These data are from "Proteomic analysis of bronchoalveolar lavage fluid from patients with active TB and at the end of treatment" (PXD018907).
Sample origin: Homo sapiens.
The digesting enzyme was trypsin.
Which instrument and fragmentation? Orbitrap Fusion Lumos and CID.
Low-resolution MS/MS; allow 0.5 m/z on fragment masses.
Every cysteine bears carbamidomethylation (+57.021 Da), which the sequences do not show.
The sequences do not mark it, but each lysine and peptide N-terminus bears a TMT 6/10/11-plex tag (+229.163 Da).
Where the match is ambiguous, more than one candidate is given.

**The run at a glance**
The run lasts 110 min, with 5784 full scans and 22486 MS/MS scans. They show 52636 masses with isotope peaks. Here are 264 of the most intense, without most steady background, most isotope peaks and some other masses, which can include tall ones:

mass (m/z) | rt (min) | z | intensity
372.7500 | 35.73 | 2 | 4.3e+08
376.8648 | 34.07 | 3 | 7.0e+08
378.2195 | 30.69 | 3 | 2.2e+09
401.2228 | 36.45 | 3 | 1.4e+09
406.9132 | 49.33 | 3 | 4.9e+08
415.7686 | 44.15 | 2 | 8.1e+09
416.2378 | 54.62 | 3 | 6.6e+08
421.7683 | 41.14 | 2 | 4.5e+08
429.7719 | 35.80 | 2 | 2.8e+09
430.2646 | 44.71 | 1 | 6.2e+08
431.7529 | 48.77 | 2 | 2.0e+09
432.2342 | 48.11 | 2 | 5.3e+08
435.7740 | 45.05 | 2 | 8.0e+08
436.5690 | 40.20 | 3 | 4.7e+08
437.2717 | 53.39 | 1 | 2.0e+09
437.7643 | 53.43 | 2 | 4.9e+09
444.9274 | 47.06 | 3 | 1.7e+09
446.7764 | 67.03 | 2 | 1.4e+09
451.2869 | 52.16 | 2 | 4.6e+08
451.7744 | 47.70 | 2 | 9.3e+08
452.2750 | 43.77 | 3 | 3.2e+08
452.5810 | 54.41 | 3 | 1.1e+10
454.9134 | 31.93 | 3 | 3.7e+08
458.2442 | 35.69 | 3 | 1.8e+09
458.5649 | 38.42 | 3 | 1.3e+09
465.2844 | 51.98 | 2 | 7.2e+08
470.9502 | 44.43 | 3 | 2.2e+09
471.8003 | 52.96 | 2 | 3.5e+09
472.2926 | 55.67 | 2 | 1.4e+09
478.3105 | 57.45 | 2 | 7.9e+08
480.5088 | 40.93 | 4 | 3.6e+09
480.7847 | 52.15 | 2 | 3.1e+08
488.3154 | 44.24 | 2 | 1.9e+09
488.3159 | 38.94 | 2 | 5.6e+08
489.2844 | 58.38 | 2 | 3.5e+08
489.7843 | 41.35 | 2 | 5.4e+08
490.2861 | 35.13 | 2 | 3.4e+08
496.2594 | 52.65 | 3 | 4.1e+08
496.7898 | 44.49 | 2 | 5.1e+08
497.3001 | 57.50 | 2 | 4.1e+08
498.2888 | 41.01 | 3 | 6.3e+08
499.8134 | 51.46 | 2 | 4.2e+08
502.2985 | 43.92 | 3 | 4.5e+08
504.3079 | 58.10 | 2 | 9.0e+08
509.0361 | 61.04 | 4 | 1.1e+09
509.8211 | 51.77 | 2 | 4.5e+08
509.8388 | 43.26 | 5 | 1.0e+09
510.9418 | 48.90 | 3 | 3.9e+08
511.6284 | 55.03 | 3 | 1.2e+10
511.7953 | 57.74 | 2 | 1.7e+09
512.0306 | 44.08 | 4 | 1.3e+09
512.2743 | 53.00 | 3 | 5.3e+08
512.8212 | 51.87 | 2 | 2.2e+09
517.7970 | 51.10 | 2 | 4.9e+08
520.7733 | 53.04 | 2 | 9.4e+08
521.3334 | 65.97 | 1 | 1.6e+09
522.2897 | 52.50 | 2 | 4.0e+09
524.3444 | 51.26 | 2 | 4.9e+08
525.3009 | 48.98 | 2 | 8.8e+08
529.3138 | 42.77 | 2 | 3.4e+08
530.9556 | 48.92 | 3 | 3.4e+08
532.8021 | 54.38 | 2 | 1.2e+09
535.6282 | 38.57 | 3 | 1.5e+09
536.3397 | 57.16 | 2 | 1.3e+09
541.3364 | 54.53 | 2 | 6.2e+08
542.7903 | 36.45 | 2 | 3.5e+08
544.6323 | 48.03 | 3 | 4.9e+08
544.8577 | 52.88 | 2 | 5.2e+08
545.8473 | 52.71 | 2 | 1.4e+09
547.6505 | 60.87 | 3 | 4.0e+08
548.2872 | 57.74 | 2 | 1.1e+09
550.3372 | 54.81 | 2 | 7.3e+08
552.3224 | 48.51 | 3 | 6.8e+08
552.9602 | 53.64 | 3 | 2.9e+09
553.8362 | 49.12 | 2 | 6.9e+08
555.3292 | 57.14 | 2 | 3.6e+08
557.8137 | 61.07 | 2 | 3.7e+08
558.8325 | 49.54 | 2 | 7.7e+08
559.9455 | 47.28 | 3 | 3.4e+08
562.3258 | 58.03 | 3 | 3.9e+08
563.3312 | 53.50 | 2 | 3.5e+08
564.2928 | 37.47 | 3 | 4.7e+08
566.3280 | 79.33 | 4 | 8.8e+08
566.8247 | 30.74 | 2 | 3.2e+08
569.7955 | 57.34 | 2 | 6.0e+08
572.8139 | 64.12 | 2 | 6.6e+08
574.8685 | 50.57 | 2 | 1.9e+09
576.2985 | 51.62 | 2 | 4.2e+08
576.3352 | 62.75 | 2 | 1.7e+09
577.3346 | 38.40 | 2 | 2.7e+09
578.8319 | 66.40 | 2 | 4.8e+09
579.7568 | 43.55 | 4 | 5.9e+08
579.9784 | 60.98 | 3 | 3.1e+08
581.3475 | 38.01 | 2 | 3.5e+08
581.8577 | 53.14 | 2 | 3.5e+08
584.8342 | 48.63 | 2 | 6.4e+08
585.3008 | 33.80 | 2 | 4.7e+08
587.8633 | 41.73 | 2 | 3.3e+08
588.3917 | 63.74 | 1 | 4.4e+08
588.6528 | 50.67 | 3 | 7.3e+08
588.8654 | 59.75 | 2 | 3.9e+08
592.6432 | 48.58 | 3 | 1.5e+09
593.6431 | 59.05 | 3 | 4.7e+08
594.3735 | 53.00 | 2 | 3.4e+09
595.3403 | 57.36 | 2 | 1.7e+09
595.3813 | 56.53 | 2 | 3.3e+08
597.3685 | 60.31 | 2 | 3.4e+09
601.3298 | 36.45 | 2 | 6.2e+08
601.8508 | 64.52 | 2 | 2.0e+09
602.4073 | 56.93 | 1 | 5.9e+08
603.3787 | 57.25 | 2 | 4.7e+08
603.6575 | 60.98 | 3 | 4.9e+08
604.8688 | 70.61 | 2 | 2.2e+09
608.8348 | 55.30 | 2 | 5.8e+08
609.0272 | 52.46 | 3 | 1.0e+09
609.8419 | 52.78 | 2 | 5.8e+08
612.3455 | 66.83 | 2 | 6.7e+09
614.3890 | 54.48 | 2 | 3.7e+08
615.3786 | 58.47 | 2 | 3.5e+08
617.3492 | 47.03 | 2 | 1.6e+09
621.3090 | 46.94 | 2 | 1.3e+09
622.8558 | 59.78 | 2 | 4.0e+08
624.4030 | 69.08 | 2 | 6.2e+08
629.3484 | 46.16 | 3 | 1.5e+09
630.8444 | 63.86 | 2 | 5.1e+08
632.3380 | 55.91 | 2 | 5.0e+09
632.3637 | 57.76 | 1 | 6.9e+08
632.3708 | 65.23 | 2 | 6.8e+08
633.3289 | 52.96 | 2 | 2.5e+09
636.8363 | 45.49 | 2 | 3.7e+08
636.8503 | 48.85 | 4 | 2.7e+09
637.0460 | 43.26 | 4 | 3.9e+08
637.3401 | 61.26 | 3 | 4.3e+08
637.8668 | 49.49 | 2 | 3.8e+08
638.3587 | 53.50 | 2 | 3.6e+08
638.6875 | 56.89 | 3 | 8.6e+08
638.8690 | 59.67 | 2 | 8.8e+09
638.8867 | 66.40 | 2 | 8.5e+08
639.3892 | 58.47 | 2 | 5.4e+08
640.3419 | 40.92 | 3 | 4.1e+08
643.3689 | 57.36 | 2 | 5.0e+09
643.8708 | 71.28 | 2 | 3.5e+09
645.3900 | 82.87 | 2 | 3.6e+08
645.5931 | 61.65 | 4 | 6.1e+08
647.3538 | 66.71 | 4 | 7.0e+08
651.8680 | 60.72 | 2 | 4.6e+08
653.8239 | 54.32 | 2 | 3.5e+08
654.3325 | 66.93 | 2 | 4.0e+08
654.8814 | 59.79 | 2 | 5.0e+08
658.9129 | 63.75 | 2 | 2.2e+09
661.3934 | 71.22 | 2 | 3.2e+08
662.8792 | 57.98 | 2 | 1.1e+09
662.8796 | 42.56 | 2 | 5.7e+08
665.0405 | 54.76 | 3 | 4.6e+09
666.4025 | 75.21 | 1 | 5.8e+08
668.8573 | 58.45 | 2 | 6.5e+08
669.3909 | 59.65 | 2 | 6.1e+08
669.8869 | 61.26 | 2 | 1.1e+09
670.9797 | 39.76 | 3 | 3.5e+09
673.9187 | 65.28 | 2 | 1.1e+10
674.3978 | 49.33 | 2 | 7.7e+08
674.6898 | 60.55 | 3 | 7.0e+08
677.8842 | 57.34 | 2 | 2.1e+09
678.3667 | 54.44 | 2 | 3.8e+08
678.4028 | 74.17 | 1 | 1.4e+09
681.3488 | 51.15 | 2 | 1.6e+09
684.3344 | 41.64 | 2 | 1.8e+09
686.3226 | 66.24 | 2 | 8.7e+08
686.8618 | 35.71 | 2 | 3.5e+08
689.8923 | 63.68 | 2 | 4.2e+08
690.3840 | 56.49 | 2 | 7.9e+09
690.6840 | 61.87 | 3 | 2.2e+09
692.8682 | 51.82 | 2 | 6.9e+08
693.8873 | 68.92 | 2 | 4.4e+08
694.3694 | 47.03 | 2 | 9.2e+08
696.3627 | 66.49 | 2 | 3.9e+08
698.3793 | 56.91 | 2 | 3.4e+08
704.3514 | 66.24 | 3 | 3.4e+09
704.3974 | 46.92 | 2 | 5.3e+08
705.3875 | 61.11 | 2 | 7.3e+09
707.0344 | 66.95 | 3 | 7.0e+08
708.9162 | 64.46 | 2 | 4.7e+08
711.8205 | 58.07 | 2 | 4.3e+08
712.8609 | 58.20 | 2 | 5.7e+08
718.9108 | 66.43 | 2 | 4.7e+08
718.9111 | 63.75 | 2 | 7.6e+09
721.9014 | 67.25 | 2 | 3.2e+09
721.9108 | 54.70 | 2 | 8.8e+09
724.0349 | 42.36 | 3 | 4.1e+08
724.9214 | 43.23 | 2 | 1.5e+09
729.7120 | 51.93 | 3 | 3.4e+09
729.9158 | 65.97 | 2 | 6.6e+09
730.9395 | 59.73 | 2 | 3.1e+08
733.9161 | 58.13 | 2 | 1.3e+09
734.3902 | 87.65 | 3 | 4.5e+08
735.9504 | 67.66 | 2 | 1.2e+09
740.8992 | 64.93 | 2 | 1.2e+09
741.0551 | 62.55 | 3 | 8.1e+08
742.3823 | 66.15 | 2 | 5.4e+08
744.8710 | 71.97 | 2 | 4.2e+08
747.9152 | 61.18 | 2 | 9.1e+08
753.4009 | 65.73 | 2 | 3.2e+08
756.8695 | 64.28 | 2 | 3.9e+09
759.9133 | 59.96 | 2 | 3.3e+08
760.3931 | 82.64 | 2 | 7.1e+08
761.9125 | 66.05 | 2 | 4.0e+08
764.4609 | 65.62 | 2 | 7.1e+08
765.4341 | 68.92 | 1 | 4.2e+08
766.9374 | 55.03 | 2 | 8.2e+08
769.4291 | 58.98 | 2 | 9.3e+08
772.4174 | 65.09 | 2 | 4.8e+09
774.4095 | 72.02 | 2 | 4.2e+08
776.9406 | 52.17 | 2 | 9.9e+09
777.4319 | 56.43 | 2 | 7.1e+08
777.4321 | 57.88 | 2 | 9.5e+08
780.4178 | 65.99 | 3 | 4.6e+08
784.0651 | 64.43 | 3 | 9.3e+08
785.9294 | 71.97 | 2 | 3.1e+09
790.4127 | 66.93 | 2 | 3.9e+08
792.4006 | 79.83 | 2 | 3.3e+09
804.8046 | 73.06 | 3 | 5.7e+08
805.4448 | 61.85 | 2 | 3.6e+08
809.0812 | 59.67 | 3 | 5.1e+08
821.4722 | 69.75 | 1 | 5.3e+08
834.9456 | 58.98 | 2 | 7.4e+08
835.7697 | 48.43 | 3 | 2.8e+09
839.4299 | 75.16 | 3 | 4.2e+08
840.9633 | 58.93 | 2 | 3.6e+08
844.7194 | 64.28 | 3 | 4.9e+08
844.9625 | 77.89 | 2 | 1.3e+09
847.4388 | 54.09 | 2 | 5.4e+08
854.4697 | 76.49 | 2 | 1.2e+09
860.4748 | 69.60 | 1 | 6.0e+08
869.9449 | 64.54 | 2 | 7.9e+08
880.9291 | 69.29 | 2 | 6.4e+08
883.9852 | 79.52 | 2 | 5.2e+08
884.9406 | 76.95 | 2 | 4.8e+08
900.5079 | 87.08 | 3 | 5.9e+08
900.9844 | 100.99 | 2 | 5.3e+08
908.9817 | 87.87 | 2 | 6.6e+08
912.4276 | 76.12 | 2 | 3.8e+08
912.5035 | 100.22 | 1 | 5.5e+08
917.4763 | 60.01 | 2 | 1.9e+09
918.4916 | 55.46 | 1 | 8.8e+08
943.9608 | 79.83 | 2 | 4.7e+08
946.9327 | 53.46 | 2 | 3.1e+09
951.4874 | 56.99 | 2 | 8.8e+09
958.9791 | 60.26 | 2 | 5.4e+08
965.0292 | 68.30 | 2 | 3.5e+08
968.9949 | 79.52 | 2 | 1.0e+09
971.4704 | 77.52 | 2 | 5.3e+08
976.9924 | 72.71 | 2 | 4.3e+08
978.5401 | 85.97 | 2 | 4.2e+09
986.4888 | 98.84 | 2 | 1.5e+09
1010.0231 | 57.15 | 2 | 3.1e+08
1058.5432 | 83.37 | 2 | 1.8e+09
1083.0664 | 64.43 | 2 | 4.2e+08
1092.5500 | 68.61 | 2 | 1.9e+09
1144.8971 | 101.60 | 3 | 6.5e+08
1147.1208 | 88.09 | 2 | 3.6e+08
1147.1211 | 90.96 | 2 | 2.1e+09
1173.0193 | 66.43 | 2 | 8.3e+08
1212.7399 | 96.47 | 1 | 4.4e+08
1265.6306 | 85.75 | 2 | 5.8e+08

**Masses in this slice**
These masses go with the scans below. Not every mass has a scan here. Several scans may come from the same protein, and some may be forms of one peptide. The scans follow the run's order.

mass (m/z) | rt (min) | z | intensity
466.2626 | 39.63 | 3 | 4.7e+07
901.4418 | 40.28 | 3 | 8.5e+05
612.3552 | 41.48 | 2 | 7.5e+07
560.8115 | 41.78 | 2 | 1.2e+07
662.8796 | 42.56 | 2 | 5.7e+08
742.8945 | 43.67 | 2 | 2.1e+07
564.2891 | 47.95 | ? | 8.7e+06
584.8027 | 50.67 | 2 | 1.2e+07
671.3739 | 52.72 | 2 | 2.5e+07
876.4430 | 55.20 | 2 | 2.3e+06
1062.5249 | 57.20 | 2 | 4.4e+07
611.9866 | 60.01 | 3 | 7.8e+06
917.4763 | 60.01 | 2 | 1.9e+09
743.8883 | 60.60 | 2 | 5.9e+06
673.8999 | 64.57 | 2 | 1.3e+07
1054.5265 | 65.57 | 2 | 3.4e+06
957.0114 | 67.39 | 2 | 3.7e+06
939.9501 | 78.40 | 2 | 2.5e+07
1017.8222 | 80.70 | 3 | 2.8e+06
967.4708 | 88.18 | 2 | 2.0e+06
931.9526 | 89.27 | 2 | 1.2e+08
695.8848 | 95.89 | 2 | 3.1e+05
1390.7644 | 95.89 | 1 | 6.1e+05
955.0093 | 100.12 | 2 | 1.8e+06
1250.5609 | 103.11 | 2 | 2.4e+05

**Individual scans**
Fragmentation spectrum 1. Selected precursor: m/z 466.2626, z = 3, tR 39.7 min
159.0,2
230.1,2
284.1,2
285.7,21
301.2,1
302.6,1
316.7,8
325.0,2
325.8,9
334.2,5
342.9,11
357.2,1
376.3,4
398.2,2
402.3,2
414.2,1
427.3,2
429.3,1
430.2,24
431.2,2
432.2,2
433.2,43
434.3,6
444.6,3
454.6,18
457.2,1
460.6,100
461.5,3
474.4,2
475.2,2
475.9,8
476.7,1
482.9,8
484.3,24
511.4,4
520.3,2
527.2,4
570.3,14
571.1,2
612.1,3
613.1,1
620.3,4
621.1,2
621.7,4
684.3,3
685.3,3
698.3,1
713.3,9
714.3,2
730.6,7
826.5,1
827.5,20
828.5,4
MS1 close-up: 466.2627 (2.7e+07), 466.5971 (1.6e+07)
What each peak is: 376.3 -> y1 +K, 433.2 -> y2 +G, 570.3 -> y3 +H, 285.7 -> y3²⁺, 684.3 -> y4 +N, 342.9 -> y4²⁺, 484.3 -> y6²⁺ +PW, 430.2 -> b2 +AE, 527.2 -> b3 +P, 713.3 -> b4 +W, 827.5 -> b5 +N, 482.9 -> b6²⁺ +H, 511.4 -> b7²⁺ +G, 475.9 -> y6-NH3²⁺, 460.6 -> parent-H2O³⁺, 431.2 -> b2+i, 434.3 -> y2+i, 571.1 -> y3+i, 714.3 -> b4+i, 828.5 -> b5+i
Top hit: AEPWNHGK (confidence 99%)
From: Immunoglobulin heavy constant alpha 1 (IGHA1, P01876)

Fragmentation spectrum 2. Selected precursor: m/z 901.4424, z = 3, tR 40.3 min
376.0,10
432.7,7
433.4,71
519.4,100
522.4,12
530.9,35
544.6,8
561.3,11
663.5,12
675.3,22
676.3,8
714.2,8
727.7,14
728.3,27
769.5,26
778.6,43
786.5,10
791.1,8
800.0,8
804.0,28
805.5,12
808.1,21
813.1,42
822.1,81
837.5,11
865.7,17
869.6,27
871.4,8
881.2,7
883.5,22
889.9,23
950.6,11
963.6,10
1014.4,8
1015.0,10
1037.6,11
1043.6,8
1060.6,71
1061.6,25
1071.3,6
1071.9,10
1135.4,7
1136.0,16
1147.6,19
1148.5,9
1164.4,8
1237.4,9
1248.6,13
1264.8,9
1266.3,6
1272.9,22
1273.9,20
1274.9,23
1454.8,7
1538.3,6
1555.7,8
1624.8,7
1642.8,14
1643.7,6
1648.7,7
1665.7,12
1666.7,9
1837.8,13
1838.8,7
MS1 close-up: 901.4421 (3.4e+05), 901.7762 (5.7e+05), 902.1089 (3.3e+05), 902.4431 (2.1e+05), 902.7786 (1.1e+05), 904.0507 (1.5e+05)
What each peak is: 561.3 -> y3 +QGK, 675.3 -> y4 +N, 963.6 -> y6 +CQ, 1060.6 -> y7 +P, 530.9 -> y7²⁺, 1147.6 -> y8 +S, 1248.6 -> y9 +T, 1665.7 -> y12 +QCE, 1837.8 -> y14 +GD, 376.0 -> b2²⁺ +YK, 1037.6 -> b5 +DGD, 519.4 -> b5²⁺, 663.5 -> b7²⁺ +QC, 1454.8 -> b8 +E, 728.3 -> b8²⁺, 1555.7 -> b9 +T, 778.6 -> b9²⁺, 1642.8 -> b10 +S, 822.1 -> b10²⁺, 950.6 -> b12²⁺ +PC, 1014.4 -> b13²⁺ +Q, 1071.9 -> b14²⁺ +N, 1136.0 -> b15²⁺ +Q, 1164.4 -> b16²⁺ +G, 786.5 -> y5-NH3, 1648.7 -> y12-NH3, 1624.8 -> b10-H2O, 813.1 -> b10-H2O²⁺, 837.5 -> a3, 433.4 -> y2 or b3²⁺, 769.5 -> y11²⁺ or b9-H2O²⁺, 676.3 -> y4+i, 1061.6 -> y7+i, 1148.5 -> y8+i, 1643.7 -> b10+i, 1666.7 -> y12+i, 1838.8 -> y14+i
Top hit: YKDGDQCETSPCQNQGK (confidence 99%)
From: Coagulation factor X (F10, P00742)

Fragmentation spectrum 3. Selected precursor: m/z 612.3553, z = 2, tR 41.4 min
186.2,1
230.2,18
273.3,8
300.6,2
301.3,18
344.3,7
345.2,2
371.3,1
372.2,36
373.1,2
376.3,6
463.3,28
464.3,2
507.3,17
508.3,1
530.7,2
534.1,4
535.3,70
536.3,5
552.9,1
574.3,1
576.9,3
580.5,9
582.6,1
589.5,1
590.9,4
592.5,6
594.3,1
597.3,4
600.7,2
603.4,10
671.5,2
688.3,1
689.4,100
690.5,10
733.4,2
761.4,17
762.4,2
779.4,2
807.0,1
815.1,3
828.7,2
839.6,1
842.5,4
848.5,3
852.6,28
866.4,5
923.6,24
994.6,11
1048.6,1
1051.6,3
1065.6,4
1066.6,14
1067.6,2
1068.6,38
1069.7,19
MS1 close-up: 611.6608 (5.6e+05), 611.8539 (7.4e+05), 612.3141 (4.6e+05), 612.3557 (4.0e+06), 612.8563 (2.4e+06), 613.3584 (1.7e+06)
What each peak is: 376.3 -> y1 +K, 463.3 -> y2 +S, 592.5 -> y3 +E, 689.4 -> y4 +P, 852.6 -> y5 +Y, 923.6 -> y6 +A, 301.3 -> b1 +A, 372.2 -> b2 +A, 535.3 -> b3 +Y, 761.4 -> b5 +PE, 848.5 -> b6 +S, 273.3 -> a1, 344.3 -> a2, 507.3 -> a3, 733.4 -> a5, 603.4 -> parent-H2O²⁺, 373.1 -> b2+i, 464.3 -> y2+i, 536.3 -> b3+i, 690.5 -> y4+i, 762.4 -> b5+i
Top hit: AAYPESK (confidence 99%)
From: Immunoglobulin heavy constant alpha 1 (IGHA1, P01876)

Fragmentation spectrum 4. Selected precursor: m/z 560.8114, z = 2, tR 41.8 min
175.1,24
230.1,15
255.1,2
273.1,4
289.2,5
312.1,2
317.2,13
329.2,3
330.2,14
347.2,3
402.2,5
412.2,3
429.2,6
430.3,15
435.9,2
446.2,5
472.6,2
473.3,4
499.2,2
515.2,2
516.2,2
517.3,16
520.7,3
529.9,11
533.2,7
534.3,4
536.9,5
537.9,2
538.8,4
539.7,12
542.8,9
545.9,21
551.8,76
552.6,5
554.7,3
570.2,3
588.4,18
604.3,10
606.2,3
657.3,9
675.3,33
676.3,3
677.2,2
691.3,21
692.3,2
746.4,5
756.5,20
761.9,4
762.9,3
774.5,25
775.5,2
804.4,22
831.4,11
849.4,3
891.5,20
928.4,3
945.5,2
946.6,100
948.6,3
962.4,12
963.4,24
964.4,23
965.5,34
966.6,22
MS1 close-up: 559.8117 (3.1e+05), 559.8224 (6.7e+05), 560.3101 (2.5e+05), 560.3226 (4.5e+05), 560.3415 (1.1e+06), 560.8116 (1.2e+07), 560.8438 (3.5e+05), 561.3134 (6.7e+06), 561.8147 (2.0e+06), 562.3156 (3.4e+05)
What each peak is: 175.1 -> y1 +R, 347.2 -> y3 +GD, 446.2 -> y4 +V, 533.2 -> y5 +S, 604.3 -> y6 +A, 691.3 -> y7 +S, 804.4 -> y8 +L, 317.2 -> b1 +S, 430.3 -> b2 +L, 517.3 -> b3 +S, 588.4 -> b4 +A, 675.3 -> b5 +S, 774.5 -> b6 +V, 831.4 -> b7 +G, 946.6 -> b8 +D, 273.1 -> y2-NH3, 329.2 -> y3-H2O, 330.2 -> y3-NH3, 429.2 -> y4-NH3, 515.2 -> y5-H2O, 412.2 -> b2-H2O, 570.2 -> b4-H2O, 657.3 -> b5-H2O, 756.5 -> b6-H2O, 928.4 -> b8-H2O, 289.2 -> a1, 402.2 -> a2, 551.8 -> parent-H2O²⁺, 676.3 -> b5+i, 692.3 -> y7+i, 775.5 -> b6+i
Top hit: SLSASVGDR (confidence 99%)
From: Immunoglobulin kappa variable 1-33 (IGKV1-33, P01594) (or a close relative)

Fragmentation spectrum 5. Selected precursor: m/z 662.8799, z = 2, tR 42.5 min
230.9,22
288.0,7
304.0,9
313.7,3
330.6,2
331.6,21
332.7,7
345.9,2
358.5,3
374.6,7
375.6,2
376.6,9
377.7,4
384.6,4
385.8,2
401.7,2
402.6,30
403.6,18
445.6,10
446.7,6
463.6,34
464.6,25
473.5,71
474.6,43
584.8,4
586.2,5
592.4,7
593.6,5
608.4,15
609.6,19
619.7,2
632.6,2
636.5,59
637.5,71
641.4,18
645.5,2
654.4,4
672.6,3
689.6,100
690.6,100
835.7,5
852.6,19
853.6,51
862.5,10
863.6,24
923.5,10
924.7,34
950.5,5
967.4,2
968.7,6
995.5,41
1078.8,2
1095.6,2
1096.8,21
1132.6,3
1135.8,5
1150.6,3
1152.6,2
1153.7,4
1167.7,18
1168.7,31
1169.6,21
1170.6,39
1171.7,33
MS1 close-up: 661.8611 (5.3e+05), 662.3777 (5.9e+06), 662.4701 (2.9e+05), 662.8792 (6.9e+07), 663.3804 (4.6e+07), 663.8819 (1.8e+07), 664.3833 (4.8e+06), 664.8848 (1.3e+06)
Relative to scan 3, the neutral mass is about 101.05 Da heavier. Recurring here: that scan's y1, y2, y3, y4, y5 and y6. Moved by the same mass: that scan's b1 to 402.6 (b2 here), b2 to 473.5 (b3 here), b3 to 636.5 (b4 here), b5 to 862.5 (b6 here).
What each peak is: 376.6 -> y1 +K, 463.6 -> y2 +S, 592.4 -> y3 +E, 689.6 -> y4 +P, 852.6 -> y5 +Y, 923.5 -> y6 +A, 331.6 -> b1 +T, 402.6 -> b2 +A, 473.5 -> b3 +A, 636.5 -> b4 +Y, 862.5 -> b6 +PE, 358.5 -> y1-H2O, 672.6 -> y4-NH3, 835.7 -> y5-NH3, 384.6 -> b2-H2O, 374.6 -> a2, 445.6 -> a3 or y2-H2O
Top hit: TAAYPESK (confidence 99%)
From: Immunoglobulin heavy constant alpha 1 (IGHA1, P01876)

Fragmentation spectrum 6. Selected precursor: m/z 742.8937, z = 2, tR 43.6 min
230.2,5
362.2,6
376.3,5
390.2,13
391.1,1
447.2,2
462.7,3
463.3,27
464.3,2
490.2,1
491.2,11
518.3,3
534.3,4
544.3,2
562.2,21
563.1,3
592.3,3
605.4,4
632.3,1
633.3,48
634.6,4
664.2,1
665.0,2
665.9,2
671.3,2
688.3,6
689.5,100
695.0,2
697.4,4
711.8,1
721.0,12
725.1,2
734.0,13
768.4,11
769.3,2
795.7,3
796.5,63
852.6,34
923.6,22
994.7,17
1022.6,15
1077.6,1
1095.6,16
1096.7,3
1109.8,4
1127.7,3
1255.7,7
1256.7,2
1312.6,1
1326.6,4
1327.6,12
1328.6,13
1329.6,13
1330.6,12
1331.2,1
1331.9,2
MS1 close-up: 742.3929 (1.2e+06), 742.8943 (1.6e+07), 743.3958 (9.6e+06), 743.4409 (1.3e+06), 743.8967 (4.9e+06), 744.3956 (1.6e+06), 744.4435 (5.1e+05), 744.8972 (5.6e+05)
Against scan 5, the neutral mass is about 160.03 Da heavier. Shared peaks include that scan's y1, y3, y4, y5 and y6. Moved by the same mass: scan 5's b1 to 491.2 (b2 here), b2 to 562.2 (b3 here), b3 to 633.3 (b4 here), b4 to 796.5 (b5 here), b6 to 1022.6 (b7 here).
What each peak is: 376.3 -> y1 +K, 592.3 -> y3 +ES, 689.5 -> y4 +P, 852.6 -> y5 +Y, 923.6 -> y6 +A, 994.7 -> y7 +A, 1095.6 -> y8 +T, 390.2 -> b1 +C, 491.2 -> b2 +T, 562.2 -> b3 +A, 633.3 -> b4 +A, 796.5 -> b5 +Y, 1022.6 -> b7 +PE, 1109.8 -> b8 +S, 1077.6 -> y8-H2O, 544.3 -> b3-H2O, 362.2 -> a1, 534.3 -> a3, 605.4 -> a4, 768.4 -> a5, 463.3 -> y2 or a2, 734.0 -> parent-H2O²⁺, 391.1 -> b1+i, 563.1 -> b3+i, 1096.7 -> y8+i
Top hit: CTAAYPESK (confidence 99%)
From: Immunoglobulin heavy constant alpha 1 (IGHA1, P01876)

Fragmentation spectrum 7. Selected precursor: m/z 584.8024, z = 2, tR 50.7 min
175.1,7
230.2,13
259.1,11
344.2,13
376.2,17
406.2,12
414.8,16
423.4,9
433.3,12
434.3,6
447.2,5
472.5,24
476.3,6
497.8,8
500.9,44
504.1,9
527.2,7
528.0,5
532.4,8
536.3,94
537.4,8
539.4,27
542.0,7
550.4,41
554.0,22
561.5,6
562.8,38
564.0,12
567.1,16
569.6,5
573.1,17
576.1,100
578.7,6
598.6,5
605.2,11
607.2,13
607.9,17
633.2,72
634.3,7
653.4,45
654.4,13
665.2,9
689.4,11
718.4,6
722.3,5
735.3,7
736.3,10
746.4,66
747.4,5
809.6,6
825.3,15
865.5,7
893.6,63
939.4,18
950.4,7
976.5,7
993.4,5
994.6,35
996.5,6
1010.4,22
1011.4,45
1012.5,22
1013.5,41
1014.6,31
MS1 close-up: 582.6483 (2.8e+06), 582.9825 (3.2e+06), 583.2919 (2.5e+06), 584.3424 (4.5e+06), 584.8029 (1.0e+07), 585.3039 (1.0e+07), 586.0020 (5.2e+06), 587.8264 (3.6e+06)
What each peak is: 175.1 -> y1 +R, 423.4 -> y3 +FT, 536.3 -> y4 +L, 665.2 -> y5 +E, 825.3 -> y6 +C, 344.2 -> b1 +N, 504.1 -> b2 +C, 633.2 -> b3 +E, 746.4 -> b4 +L, 893.6 -> b5 +F, 994.6 -> b6 +T, 259.1 -> y2-NH3, 406.2 -> y3-NH3, 976.5 -> b6-H2O, 476.3 -> a2, 605.2 -> a3, 718.4 -> a4, 865.5 -> a5, 576.1 -> parent-H2O²⁺, 537.4 -> y4+i, 634.3 -> b3+i, 747.4 -> b4+i
Top hit: NCELFTR (confidence 99%)
From: Coagulation factor X (F10, P00742)

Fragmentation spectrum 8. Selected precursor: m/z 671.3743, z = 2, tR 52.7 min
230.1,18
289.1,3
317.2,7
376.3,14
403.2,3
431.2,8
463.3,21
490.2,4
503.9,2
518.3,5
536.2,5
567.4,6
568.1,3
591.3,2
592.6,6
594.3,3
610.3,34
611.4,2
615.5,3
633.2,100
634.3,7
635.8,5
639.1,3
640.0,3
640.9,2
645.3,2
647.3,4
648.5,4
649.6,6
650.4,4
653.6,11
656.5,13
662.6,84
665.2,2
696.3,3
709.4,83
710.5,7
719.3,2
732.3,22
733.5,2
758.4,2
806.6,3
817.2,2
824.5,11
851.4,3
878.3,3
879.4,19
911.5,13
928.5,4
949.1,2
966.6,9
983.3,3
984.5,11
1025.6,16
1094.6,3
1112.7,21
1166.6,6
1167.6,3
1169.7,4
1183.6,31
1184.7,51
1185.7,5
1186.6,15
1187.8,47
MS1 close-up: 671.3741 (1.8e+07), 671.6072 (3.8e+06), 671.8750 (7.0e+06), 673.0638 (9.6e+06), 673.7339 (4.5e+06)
What each peak is: 376.3 -> y1 +K, 463.3 -> y2 +S, 610.3 -> y3 +F, 709.4 -> y4 +V, 824.5 -> y5 +D, 911.5 -> y6 +S, 1025.6 -> y7 +N, 317.2 -> b1 +S, 431.2 -> b2 +N, 518.3 -> b3 +S, 633.2 -> b4 +D, 732.3 -> b5 +V, 879.4 -> b6 +F, 966.6 -> b7 +S, 289.1 -> a1, 403.2 -> a2, 490.2 -> a3, 662.6 -> parent-H2O²⁺, 611.4 -> y3+i, 634.3 -> b4+i, 710.5 -> y4+i
Top hit: SNSDVFSK (confidence 99%)
From: Protein disulfide-isomerase (P4HB, P07237)

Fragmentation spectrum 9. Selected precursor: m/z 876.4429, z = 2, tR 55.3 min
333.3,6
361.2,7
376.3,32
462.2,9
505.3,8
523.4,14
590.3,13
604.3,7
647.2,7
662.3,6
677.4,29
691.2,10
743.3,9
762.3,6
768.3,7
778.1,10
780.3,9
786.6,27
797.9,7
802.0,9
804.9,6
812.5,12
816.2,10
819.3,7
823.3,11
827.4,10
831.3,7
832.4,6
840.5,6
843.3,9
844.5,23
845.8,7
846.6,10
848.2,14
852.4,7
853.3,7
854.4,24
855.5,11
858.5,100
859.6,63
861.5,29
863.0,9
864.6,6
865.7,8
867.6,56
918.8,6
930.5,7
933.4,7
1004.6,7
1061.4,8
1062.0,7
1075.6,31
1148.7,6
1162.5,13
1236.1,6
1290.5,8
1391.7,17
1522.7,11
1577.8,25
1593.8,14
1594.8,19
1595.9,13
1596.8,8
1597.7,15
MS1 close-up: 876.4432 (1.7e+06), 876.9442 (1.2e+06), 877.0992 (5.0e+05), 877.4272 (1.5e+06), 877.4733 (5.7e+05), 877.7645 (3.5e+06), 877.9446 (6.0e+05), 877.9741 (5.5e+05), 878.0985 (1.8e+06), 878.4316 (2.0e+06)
Compared with scan 4, the neutral mass is about 631.26 Da heavier. Recurring here: scan 4's y6 and y7. Moved by the same mass: that scan's b3 to 1148.7 (b9 here), b8 to 1577.8 (b14 here).
What each peak is: 604.3 -> y6, 691.2 -> y7 +S, 1075.6 -> y11, 1162.5 -> y12 +S, 1290.5 -> y13 +Q, 1391.7 -> y14 +T, 361.2 -> b1 +M, 462.2 -> b2 +T, 590.3 -> b3 +Q, 677.4 -> b4 +S, 861.5 -> b6 +PS, 1148.7 -> b9 +SLS, 1577.8 -> b14, 843.3 -> b6-H2O, 844.5 -> b6-NH3, 930.5 -> b7-H2O, 333.3 -> a1, 867.6 -> parent-H2O²⁺
Top hit: MTQSPSSLSASVGDR (confidence 99%)
From: Immunoglobulin kappa variable 1-33 (IGKV1-33, P01594) (or a close relative)

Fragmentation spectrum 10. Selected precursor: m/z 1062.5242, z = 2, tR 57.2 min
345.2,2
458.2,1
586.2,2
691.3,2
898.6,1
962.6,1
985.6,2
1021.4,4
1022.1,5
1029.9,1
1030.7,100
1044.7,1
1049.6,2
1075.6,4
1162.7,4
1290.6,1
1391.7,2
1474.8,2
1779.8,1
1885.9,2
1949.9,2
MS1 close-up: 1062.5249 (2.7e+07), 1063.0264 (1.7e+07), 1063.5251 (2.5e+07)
Relative to scan 9, the neutral mass is about 372.16 Da heavier. Shared peaks include scan 9's y7, y11 and y12. Shifted by that mass: that scan's b14 to 1949.9 (b17 here).
What each peak is: 691.3 -> y7, 1075.6 -> y11, 1162.7 -> y12 +S, 345.2 -> b1 +D, 458.2 -> b2 +I, 1949.9 -> b17, 1021.4 -> a7
Top hit: DIQM(+15.99)TQSPSSLSASVGDR (confidence 90%)
From: Immunoglobulin kappa variable 1-33 (IGKV1-33, P01594) (or a close relative)

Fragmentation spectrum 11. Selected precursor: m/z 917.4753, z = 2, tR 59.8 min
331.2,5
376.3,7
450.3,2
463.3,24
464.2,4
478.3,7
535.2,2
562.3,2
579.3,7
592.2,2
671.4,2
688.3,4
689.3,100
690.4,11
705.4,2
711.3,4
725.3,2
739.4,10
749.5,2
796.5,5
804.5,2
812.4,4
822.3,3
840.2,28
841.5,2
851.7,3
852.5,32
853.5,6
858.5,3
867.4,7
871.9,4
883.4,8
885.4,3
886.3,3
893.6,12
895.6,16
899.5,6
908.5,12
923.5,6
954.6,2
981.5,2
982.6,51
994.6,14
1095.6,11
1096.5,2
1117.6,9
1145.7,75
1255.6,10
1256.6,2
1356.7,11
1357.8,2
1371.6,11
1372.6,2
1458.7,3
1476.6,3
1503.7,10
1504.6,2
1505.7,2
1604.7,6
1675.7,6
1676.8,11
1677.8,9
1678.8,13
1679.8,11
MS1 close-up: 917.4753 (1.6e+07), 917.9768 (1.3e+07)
Compared with scan 6, this peptide measures about 349.16 Da heavier. Shared peaks include that scan's y1, y3, y4, y5, y6, y7 and y8. Shifted by that mass: scan 6's b1 to 739.4 (b4 here), b4 to 982.6 (b7 here), b5 to 1145.7 (b8 here), b7 to 1371.6 (b10 here), b8 to 1458.7 (b11 here).
What each peak is: 376.3 -> y1 +K, 463.3 -> y2 +S, 592.2 -> y3 +E, 689.3 -> y4 +P, 852.5 -> y5 +Y, 923.5 -> y6 +A, 994.6 -> y7 +A, 1095.6 -> y8 +T, 1255.6 -> y9 +C, 1356.7 -> y10 +T, 1503.7 -> y11 +F, 331.2 -> b1 +T, 478.3 -> b2 +F, 579.3 -> b3 +T, 739.4 -> b4 +C, 982.6 -> b7 +TAA, 1145.7 -> b8 +Y, 1371.6 -> b10 +PE, 1458.7 -> b11 +S, 671.4 -> y4-H2O, 822.3 -> b5-H2O, 893.6 -> b6-H2O, 450.3 -> a2, 711.3 -> a4, 812.4 -> a5, 883.4 -> a6, 1117.6 -> a8, 908.5 -> parent-H2O²⁺, 464.2 -> y2+i, 690.4 -> y4+i, 853.5 -> y5+i, 1096.5 -> y8+i, 1256.6 -> y9+i, 1357.8 -> y10+i, 1372.6 -> b10+i, 1504.6 -> y11+i
Top hit: TFTCTAAYPESK (confidence 99%)
From: Immunoglobulin heavy constant alpha 1 (IGHA1, P01876)

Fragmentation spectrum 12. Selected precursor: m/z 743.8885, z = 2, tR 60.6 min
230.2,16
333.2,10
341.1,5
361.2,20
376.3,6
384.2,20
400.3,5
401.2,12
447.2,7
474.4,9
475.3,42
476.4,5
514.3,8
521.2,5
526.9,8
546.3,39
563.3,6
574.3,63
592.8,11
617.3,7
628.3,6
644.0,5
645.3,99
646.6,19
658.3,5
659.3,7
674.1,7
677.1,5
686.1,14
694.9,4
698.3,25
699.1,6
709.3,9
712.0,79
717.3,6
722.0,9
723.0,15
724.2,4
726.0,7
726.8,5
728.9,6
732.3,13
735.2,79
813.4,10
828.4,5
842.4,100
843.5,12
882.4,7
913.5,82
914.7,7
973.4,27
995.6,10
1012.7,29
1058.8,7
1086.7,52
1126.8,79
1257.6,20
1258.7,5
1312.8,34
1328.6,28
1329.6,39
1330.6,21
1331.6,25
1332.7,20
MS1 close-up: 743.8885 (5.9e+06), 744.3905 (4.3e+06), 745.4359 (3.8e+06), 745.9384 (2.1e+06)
What each peak is: 401.2 -> y3 +PER, 514.3 -> y4 +L, 842.4 -> y7 +PAC, 913.5 -> y8 +A, 1012.7 -> y9 +V, 1126.8 -> y10 +N, 361.2 -> b1 +M, 475.3 -> b2 +N, 574.3 -> b3 +V, 645.3 -> b4 +A, 813.4 -> b6 +PA, 973.4 -> b7 +C, 1086.7 -> b8 +L, 1312.8 -> b10 +PE, 384.2 -> y3-NH3, 995.6 -> y9-NH3, 628.3 -> b4-NH3, 333.2 -> a1, 447.2 -> a2, 546.3 -> a3, 617.3 -> a4, 735.2 -> parent-H2O²⁺, 476.4 -> b2+i, 843.5 -> y7+i, 914.7 -> y8+i
Top hit: MNVAPACLPER (confidence 99%)
From: Coagulation factor X (F10, P00742)

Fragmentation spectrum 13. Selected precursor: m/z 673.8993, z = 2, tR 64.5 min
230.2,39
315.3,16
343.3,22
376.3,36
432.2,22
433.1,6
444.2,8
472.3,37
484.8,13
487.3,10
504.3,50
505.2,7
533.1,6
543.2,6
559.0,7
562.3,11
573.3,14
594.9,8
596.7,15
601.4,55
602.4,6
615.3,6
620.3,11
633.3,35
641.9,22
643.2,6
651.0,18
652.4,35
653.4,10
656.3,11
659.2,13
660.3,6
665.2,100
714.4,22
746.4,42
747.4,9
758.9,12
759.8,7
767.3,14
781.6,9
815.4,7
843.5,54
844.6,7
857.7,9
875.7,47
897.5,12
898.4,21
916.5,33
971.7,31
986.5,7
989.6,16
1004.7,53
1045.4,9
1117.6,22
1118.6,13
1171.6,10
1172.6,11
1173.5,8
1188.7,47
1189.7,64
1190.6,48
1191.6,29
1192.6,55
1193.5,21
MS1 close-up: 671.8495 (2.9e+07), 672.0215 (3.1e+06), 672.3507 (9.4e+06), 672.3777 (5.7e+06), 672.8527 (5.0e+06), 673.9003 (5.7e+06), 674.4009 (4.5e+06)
What each peak is: 376.3 -> y1 +K, 504.3 -> y2 +Q, 633.3 -> y3 +E, 746.4 -> y4 +L, 875.7 -> y5 +E, 1004.7 -> y6 +E, 343.3 -> b1 +L, 472.3 -> b2 +E, 601.4 -> b3 +E, 714.4 -> b4 +L, 843.5 -> b5 +E, 487.3 -> y2-NH3, 615.3 -> y3-H2O, 986.5 -> y6-H2O, 315.3 -> a1, 444.2 -> a2, 573.3 -> a3, 815.4 -> a5, 665.2 -> parent-H2O²⁺, 505.2 -> y2+i, 602.4 -> b3+i, 747.4 -> y4+i, 844.6 -> b5+i
Top hit: LEELEQK (confidence 99%)
From: Signal transducer and activator of transcription 1-alpha/beta (STAT1, P42224)

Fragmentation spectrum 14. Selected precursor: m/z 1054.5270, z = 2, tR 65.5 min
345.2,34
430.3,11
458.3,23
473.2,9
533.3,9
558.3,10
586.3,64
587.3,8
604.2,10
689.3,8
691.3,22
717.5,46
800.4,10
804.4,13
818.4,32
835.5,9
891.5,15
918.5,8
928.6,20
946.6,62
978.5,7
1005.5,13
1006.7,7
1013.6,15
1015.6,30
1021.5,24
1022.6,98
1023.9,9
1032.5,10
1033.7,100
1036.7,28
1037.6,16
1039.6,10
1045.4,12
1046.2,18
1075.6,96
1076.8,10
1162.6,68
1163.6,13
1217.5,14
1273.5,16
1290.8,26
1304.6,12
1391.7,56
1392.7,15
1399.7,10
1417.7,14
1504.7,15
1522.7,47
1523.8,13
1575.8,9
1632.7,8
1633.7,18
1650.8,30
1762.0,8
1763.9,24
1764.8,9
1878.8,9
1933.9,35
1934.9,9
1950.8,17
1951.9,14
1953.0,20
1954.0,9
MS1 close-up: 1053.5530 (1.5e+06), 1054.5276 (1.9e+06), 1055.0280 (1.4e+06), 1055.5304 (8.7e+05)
Compared with scan 10, the neutral mass is about 15.99 Da lighter. The peaks in common include that scan's b1, b2, y7, y11 and y12. Shifted by that mass: that scan's b17 to 1933.9.
What each peak is: 533.3 -> y5, 604.2 -> y6 +A, 691.3 -> y7 +S, 804.4 -> y8 +L, 891.5 -> y9 +S, 978.5 -> y10 +S, 1075.6 -> y11 +P, 1162.6 -> y12 +S, 1290.8 -> y13 +Q, 1391.7 -> y14 +T, 1522.7 -> y15 +M, 1650.8 -> y16 +Q, 1763.9 -> y17 +I, 345.2 -> b1 +D, 458.3 -> b2 +I, 586.3 -> b3 +Q, 717.5 -> b4 +M, 818.4 -> b5 +T, 946.6 -> b6 +Q, 1033.7 -> b7 +S, 1217.5 -> b9 +PS, 1304.6 -> b10 +S, 1417.7 -> b11 +L, 1575.8 -> b13 +SA, 1762.0 -> b15 +SV, 1933.9 -> b17 +GD, 1273.5 -> y13-NH3, 1632.7 -> y16-H2O, 1633.7 -> y16-NH3, 800.4 -> b5-H2O, 928.6 -> b6-H2O, 1015.6 -> b7-H2O, 1399.7 -> b11-H2O, 430.3 -> a2, 558.3 -> a3, 689.3 -> a4, 918.5 -> a6, 1005.5 -> a7, 1504.7 -> b12 or y15-H2O, 1045.4 -> parent-H2O²⁺, 1076.8 -> y11+i, 1163.6 -> y12+i, 1392.7 -> y14+i, 1523.8 -> y15+i, 1764.8 -> y17+i, 1934.9 -> b17+i
Top hit: DIQMTQSPSSLSASVGDR (confidence 99%)
From: Immunoglobulin kappa variable 1-33 (IGKV1-33, P01594) (or a close relative)

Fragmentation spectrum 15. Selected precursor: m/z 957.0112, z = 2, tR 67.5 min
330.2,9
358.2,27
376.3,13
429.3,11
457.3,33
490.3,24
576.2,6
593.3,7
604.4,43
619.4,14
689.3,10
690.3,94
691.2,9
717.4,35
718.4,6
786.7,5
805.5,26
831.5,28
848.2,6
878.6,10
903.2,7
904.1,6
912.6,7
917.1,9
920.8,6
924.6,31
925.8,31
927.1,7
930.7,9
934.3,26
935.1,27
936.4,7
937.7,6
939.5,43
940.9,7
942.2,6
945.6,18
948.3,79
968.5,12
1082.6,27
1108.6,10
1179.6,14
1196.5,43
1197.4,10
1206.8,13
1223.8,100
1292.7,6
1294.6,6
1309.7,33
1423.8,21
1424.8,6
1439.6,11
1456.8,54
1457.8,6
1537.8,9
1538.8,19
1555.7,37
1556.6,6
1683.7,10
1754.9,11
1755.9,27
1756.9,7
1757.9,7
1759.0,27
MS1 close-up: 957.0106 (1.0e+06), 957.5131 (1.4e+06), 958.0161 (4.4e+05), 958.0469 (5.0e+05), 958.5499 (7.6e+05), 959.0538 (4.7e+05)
What each peak is: 376.3 -> y1 +K, 490.3 -> y2 +N, 619.4 -> y3 +E, 690.3 -> y4 +A, 805.5 -> y5 +D, 968.5 -> y6 +Y, 1082.6 -> y7 +N, 1196.5 -> y8 +N, 1309.7 -> y9 +L, 1456.8 -> y10 +F, 1555.7 -> y11 +V, 358.2 -> b1 +Q, 457.3 -> b2 +V, 604.4 -> b3 +F, 717.4 -> b4 +L, 831.5 -> b5 +N, 945.6 -> b6 +N, 1108.6 -> b7 +Y, 1294.6 -> b9 +DA, 1423.8 -> b10 +E, 1537.8 -> b11 +N, 1179.6 -> y8-NH3, 1292.7 -> y9-NH3, 1439.6 -> y10-NH3, 1538.8 -> y11-NH3, 330.2 -> a1, 429.3 -> a2, 576.2 -> a3, 948.3 -> parent-H2O²⁺, 691.2 -> y4+i, 718.4 -> b4+i, 1197.4 -> y8+i, 1424.8 -> b10+i, 1457.8 -> y10+i, 1556.6 -> y11+i
Top hit: QVFLNNYDAENK (confidence 99%)
From: Myeloblastin (PRTN3, P24158)

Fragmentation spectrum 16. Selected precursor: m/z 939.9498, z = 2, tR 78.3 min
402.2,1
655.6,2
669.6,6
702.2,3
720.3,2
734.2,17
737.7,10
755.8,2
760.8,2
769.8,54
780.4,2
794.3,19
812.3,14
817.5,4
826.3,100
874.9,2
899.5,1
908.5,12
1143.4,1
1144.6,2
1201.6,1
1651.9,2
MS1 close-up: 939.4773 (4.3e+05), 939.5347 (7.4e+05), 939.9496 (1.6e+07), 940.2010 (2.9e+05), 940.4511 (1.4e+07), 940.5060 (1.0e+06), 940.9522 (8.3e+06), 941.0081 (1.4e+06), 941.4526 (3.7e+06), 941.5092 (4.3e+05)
What each peak is: 402.2 -> b2 +GD, 737.7 -> b5 +TFS, 1143.4 -> b8 +CM(+15.99)V, 669.6 -> b10²⁺ +GH, 734.2 -> b11²⁺ +E, 769.8 -> b12²⁺ +A, 826.3 -> b13²⁺ +L, 817.5 -> y8-H2O, 720.3 -> b5-NH3
Top hit: GDTFSCM(+15.99)VGHEALPL (confidence 99%)
From: Immunoglobulin heavy constant alpha 1 (IGHA1, P01876)

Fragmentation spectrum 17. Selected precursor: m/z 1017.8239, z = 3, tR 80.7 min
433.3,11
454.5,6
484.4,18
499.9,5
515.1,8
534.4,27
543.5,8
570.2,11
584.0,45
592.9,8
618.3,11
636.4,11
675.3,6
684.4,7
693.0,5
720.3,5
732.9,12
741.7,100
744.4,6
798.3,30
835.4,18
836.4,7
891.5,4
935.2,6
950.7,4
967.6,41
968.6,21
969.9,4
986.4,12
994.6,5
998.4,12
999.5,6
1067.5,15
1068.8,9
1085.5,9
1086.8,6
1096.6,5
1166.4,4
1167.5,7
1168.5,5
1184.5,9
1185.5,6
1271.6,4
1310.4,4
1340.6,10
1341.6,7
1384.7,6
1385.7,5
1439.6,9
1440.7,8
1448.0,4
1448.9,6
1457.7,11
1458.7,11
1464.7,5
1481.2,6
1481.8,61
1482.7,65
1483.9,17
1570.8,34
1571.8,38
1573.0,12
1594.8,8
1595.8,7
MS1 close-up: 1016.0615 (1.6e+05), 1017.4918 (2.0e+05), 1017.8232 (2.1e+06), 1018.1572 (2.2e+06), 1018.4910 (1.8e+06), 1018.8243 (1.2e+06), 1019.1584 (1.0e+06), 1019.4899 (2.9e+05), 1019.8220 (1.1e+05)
Against scan 1, this peptide measures about 1654.68 Da heavier. Shared peaks include scan 1's y2, y3, y4 and y6²⁺. Shifted by that mass, divided by the ion's charge: scan 1's b6²⁺ to 1310.4 (b21²⁺ here).
What each peak is: 433.3 -> y2 +GK, 570.2 -> y3 +H, 684.4 -> y4 +N, 967.6 -> y6 +PW, 484.4 -> y6²⁺, 1096.6 -> y7 +E, 1167.5 -> y8 +A, 1384.7 -> y10 +GC, 693.0 -> y10²⁺, 1481.8 -> y11 +P, 741.7 -> y11²⁺, 1594.8 -> y12 +L, 798.3 -> y12²⁺, 618.3 -> b3 +DLC, 675.3 -> b4 +G, 835.4 -> b5 +C, 998.4 -> b6 +Y, 1085.5 -> b7 +S, 543.5 -> b7²⁺, 1184.5 -> b8 +V, 592.9 -> b8²⁺, 1271.6 -> b9 +S, 636.4 -> b9²⁺, 1457.7 -> b11 +SV, 1570.8 -> b12 +L, 1310.4 -> b21²⁺, 1464.7 -> y11-NH3, 1067.5 -> b7-H2O, 1166.4 -> b8-H2O, 1340.6 -> b10-H2O, 1439.6 -> b11-H2O, 720.3 -> b11-H2O²⁺, 836.4 -> b5+i, 968.6 -> y6+i, 999.5 -> b6+i, 1168.5 -> y8+i, 1185.5 -> b8+i, 1341.6 -> b10-H2O+i, 1385.7 -> y10+i, 1440.7 -> b11-H2O+i, 1458.7 -> b11+i, 1482.7 -> y11+i, 1571.8 -> b12+i, 1595.8 -> y12+i
Top hit: DLCGCYSVSSVLPGCAEPWNHGK (confidence 99%)
From: Immunoglobulin heavy constant alpha 1 (IGHA1, P01876)

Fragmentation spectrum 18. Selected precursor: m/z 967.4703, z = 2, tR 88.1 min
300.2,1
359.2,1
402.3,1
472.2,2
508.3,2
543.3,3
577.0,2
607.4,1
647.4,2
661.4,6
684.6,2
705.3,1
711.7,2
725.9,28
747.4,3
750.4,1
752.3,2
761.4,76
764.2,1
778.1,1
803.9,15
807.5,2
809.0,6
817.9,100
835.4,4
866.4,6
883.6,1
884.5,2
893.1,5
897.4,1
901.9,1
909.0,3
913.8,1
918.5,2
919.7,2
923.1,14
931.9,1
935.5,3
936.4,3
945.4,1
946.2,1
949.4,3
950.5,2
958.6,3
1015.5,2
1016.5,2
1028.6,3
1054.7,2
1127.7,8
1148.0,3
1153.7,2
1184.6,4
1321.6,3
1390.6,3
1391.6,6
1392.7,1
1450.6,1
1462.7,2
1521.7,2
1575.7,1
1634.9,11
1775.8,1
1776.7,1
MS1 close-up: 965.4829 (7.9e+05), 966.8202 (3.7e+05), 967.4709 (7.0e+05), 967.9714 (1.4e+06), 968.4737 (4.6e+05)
What each peak is: 897.4 -> b6, 1028.6 -> b7 +M, 1127.7 -> b8 +V, 1184.6 -> b9 +G, 1321.6 -> b10 +H, 661.4 -> b10²⁺, 725.9 -> b11²⁺ +E, 1521.7 -> b12 +A, 761.4 -> b12²⁺, 1634.9 -> b13 +L, 817.9 -> b13²⁺, 866.4 -> b14²⁺ +P, 923.1 -> b15²⁺ +L, 958.6 -> parent-H2O²⁺
Top hit: GDTFSCMVGHEALPLA (confidence 99%)
From: Immunoglobulin heavy constant alpha 1 (IGHA1, P01876)

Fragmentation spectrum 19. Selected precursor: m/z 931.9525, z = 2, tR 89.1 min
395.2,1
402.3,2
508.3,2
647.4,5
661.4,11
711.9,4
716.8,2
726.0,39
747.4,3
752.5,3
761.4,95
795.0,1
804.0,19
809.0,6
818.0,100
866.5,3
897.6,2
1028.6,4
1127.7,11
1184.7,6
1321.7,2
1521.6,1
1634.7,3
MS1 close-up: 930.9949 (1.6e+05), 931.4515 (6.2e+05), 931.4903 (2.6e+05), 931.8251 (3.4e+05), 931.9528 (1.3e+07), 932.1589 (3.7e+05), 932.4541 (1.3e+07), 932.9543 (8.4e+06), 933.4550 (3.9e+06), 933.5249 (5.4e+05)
Compared with scan 16, the neutral mass is about 15.99 Da lighter. Recurring here: scan 16's b2. Moved by the same mass, divided by the ion's charge: scan 16's b8 to 1127.7, b11²⁺ to 726.0, b12²⁺ to 761.4, b13²⁺ to 818.0.
What each peak is: 402.3 -> b2 +GD, 897.6 -> b6, 1028.6 -> b7 +M, 1127.7 -> b8 +V, 1184.7 -> b9 +G, 1321.7 -> b10 +H, 726.0 -> b11²⁺ +E, 761.4 -> b12²⁺ +A, 1634.7 -> b13 +L, 818.0 -> b13²⁺, 866.5 -> b14²⁺ +P, 752.5 -> b12-H2O²⁺, 809.0 -> b13-H2O²⁺, 661.4 -> b10²⁺ or y6-H2O
Top hit: GDTFSCMVGHEALPL (confidence 99%)
From: Immunoglobulin heavy constant alpha 1 (IGHA1, P01876)

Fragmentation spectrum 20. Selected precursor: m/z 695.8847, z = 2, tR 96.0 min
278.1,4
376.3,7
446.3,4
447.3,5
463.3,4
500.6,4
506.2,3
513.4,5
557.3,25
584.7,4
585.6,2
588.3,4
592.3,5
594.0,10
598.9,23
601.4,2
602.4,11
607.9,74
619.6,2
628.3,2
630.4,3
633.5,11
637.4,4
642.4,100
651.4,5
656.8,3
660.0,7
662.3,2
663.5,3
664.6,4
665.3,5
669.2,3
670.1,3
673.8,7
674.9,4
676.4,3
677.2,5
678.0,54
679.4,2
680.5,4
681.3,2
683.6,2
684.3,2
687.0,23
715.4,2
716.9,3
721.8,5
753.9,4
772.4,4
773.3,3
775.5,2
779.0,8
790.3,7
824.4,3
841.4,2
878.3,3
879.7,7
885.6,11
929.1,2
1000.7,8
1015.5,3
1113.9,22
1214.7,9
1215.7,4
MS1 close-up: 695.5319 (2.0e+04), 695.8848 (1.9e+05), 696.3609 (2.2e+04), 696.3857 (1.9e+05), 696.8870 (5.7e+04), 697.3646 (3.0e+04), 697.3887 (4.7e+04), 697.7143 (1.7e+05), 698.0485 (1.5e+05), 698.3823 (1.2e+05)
What each peak is: 278.1 -> y3 +TSA, 506.2 -> y5 +DL, 772.4 -> b6, 885.6 -> b7 +I, 1000.7 -> b8 +D, 1113.9 -> b9 +L, 1214.7 -> b10 +T, 601.4 -> y6-H2O, 687.0 -> parent-H2O²⁺, 1215.7 -> b10+i
Top hit: LGISGDIDLTSA (confidence 90%)
From: Galectin-3 (LGALS3, P17931)

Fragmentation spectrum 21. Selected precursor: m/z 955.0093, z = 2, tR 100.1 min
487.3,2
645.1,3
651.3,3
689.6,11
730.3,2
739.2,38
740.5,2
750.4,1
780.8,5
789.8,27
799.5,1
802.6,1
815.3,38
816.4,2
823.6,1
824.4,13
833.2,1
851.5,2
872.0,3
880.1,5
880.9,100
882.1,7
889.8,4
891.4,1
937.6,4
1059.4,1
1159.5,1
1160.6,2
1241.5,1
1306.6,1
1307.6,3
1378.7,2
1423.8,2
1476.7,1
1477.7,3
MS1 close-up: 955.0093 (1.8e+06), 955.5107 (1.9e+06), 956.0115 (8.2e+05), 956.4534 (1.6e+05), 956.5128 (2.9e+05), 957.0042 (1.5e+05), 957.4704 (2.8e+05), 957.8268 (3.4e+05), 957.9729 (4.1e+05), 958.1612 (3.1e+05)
What each peak is: 750.4 -> y7, 851.5 -> y8 +T, 487.3 -> b2 +QE, 1306.6 -> b10, 1307.6 -> y13-H2O
Top hit: QEPSQGTTTFAVTSIL (confidence 90%)
From: Immunoglobulin heavy constant alpha 1 (IGHA1, P01876)

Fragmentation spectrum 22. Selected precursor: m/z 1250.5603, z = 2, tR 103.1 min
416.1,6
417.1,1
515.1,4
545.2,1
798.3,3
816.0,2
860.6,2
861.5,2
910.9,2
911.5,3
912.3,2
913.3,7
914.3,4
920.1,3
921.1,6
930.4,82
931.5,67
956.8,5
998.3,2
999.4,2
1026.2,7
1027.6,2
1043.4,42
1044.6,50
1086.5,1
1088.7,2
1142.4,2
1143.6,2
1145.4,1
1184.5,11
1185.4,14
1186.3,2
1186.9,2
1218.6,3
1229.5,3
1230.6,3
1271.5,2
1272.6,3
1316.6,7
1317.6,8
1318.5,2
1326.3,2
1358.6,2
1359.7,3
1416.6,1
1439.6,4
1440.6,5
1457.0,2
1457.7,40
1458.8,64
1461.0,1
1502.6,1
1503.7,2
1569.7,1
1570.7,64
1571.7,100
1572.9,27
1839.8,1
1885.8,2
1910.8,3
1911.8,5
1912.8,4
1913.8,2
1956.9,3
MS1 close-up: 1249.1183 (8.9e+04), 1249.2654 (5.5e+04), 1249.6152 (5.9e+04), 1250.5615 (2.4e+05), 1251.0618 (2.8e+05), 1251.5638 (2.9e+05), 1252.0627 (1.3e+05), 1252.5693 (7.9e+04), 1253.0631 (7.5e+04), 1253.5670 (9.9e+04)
Against scan 17, the neutral mass is about 551.34 Da lighter. Recurring here: that scan's b6, b8, b9, b11 and b12. Shifted by that mass: scan 17's y6 to 416.1 (y3 here), y7 to 545.2 (y4 here), y11 to 930.4 (y8 here), y12 to 1043.4 (y9 here).
What each peak is: 416.1 -> y3 +PWN, 545.2 -> y4 +E, 930.4 -> y8, 1043.4 -> y9 +L, 1142.4 -> y10 +V, 1229.5 -> y11 +S, 1316.6 -> y12 +S, 998.3 -> b6, 1184.5 -> b8 +SV, 1271.5 -> b9 +S, 1358.6 -> b10 +S, 1457.7 -> b11 +V, 1570.7 -> b12 +L, 913.3 -> y8-NH3, 1439.6 -> b11-H2O, 1440.6 -> b11-NH3, 417.1 -> y3+i, 914.3 -> y8-NH3+i, 999.4 -> b6+i
Top hit: DLCGCYSVSSVLPGCAEPWN (confidence 90%)
From: Immunoglobulin heavy constant alpha 1 (IGHA1, P01876)

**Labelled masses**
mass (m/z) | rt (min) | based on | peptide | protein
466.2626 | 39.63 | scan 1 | AEPWNHGK | IGHA1
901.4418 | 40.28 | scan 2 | YKDGDQCETSPCQNQGK | F10
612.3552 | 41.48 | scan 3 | AAYPESK | IGHA1
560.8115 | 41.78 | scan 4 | SLSASVGDR | IGKV1-33 (or a close relative)
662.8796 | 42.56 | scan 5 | TAAYPESK | IGHA1
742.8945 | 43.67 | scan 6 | CTAAYPESK | IGHA1
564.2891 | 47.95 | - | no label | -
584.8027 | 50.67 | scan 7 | NCELFTR | F10
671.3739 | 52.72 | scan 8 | SNSDVFSK | P4HB
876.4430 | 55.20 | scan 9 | MTQSPSSLSASVGDR | IGKV1-33 (or a close relative)
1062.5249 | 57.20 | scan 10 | DIQM(+15.99)TQSPSSLSASVGDR | IGKV1-33 (or a close relative)
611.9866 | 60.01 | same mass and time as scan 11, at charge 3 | TFTCTAAYPESK | IGHA1
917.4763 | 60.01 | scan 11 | TFTCTAAYPESK | IGHA1
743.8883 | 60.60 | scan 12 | MNVAPACLPER | F10
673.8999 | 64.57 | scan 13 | LEELEQK | STAT1
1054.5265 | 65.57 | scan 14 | DIQMTQSPSSLSASVGDR | IGKV1-33 (or a close relative)
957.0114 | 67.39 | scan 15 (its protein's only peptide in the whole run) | QVFLNNYDAENK | PRTN3 (rests on one peptide)
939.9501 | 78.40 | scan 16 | GDTFSCM(+15.99)VGHEALPL | IGHA1
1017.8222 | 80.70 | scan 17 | DLCGCYSVSSVLPGCAEPWNHGK | IGHA1
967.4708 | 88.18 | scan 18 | GDTFSCMVGHEALPLA | IGHA1
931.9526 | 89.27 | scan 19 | GDTFSCMVGHEALPL | IGHA1
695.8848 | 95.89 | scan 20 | LGISGDIDLTSA | LGALS3
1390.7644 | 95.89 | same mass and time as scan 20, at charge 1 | LGISGDIDLTSA | LGALS3
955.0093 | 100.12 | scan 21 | QEPSQGTTTFAVTSIL | IGHA1
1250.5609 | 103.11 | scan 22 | DLCGCYSVSSVLPGCAEPWN | IGHA1

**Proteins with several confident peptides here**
- Scans 1, 3, 5, 6, 11, 16, 17, 18, 19, 21 and 22: 10 peptides of Immunoglobulin heavy constant alpha 1 (IGHA1, P01876). These scans cover residues 178-212, 283-298 and 308-323 of its 398 residues.
- Scans 2, 7 and 12: 3 peptides of Coagulation factor X (F10, P00742). These scans cover residues 84-100, 120-126 and 336-346 of its 488 residues.
- Scans 4, 9, 10 and 14: 3 peptides of Immunoglobulin kappa variable 1-33 (IGKV1-33, P01594). These scans cover residues 23-40 of its 117 residues. Each could also come from a close relative.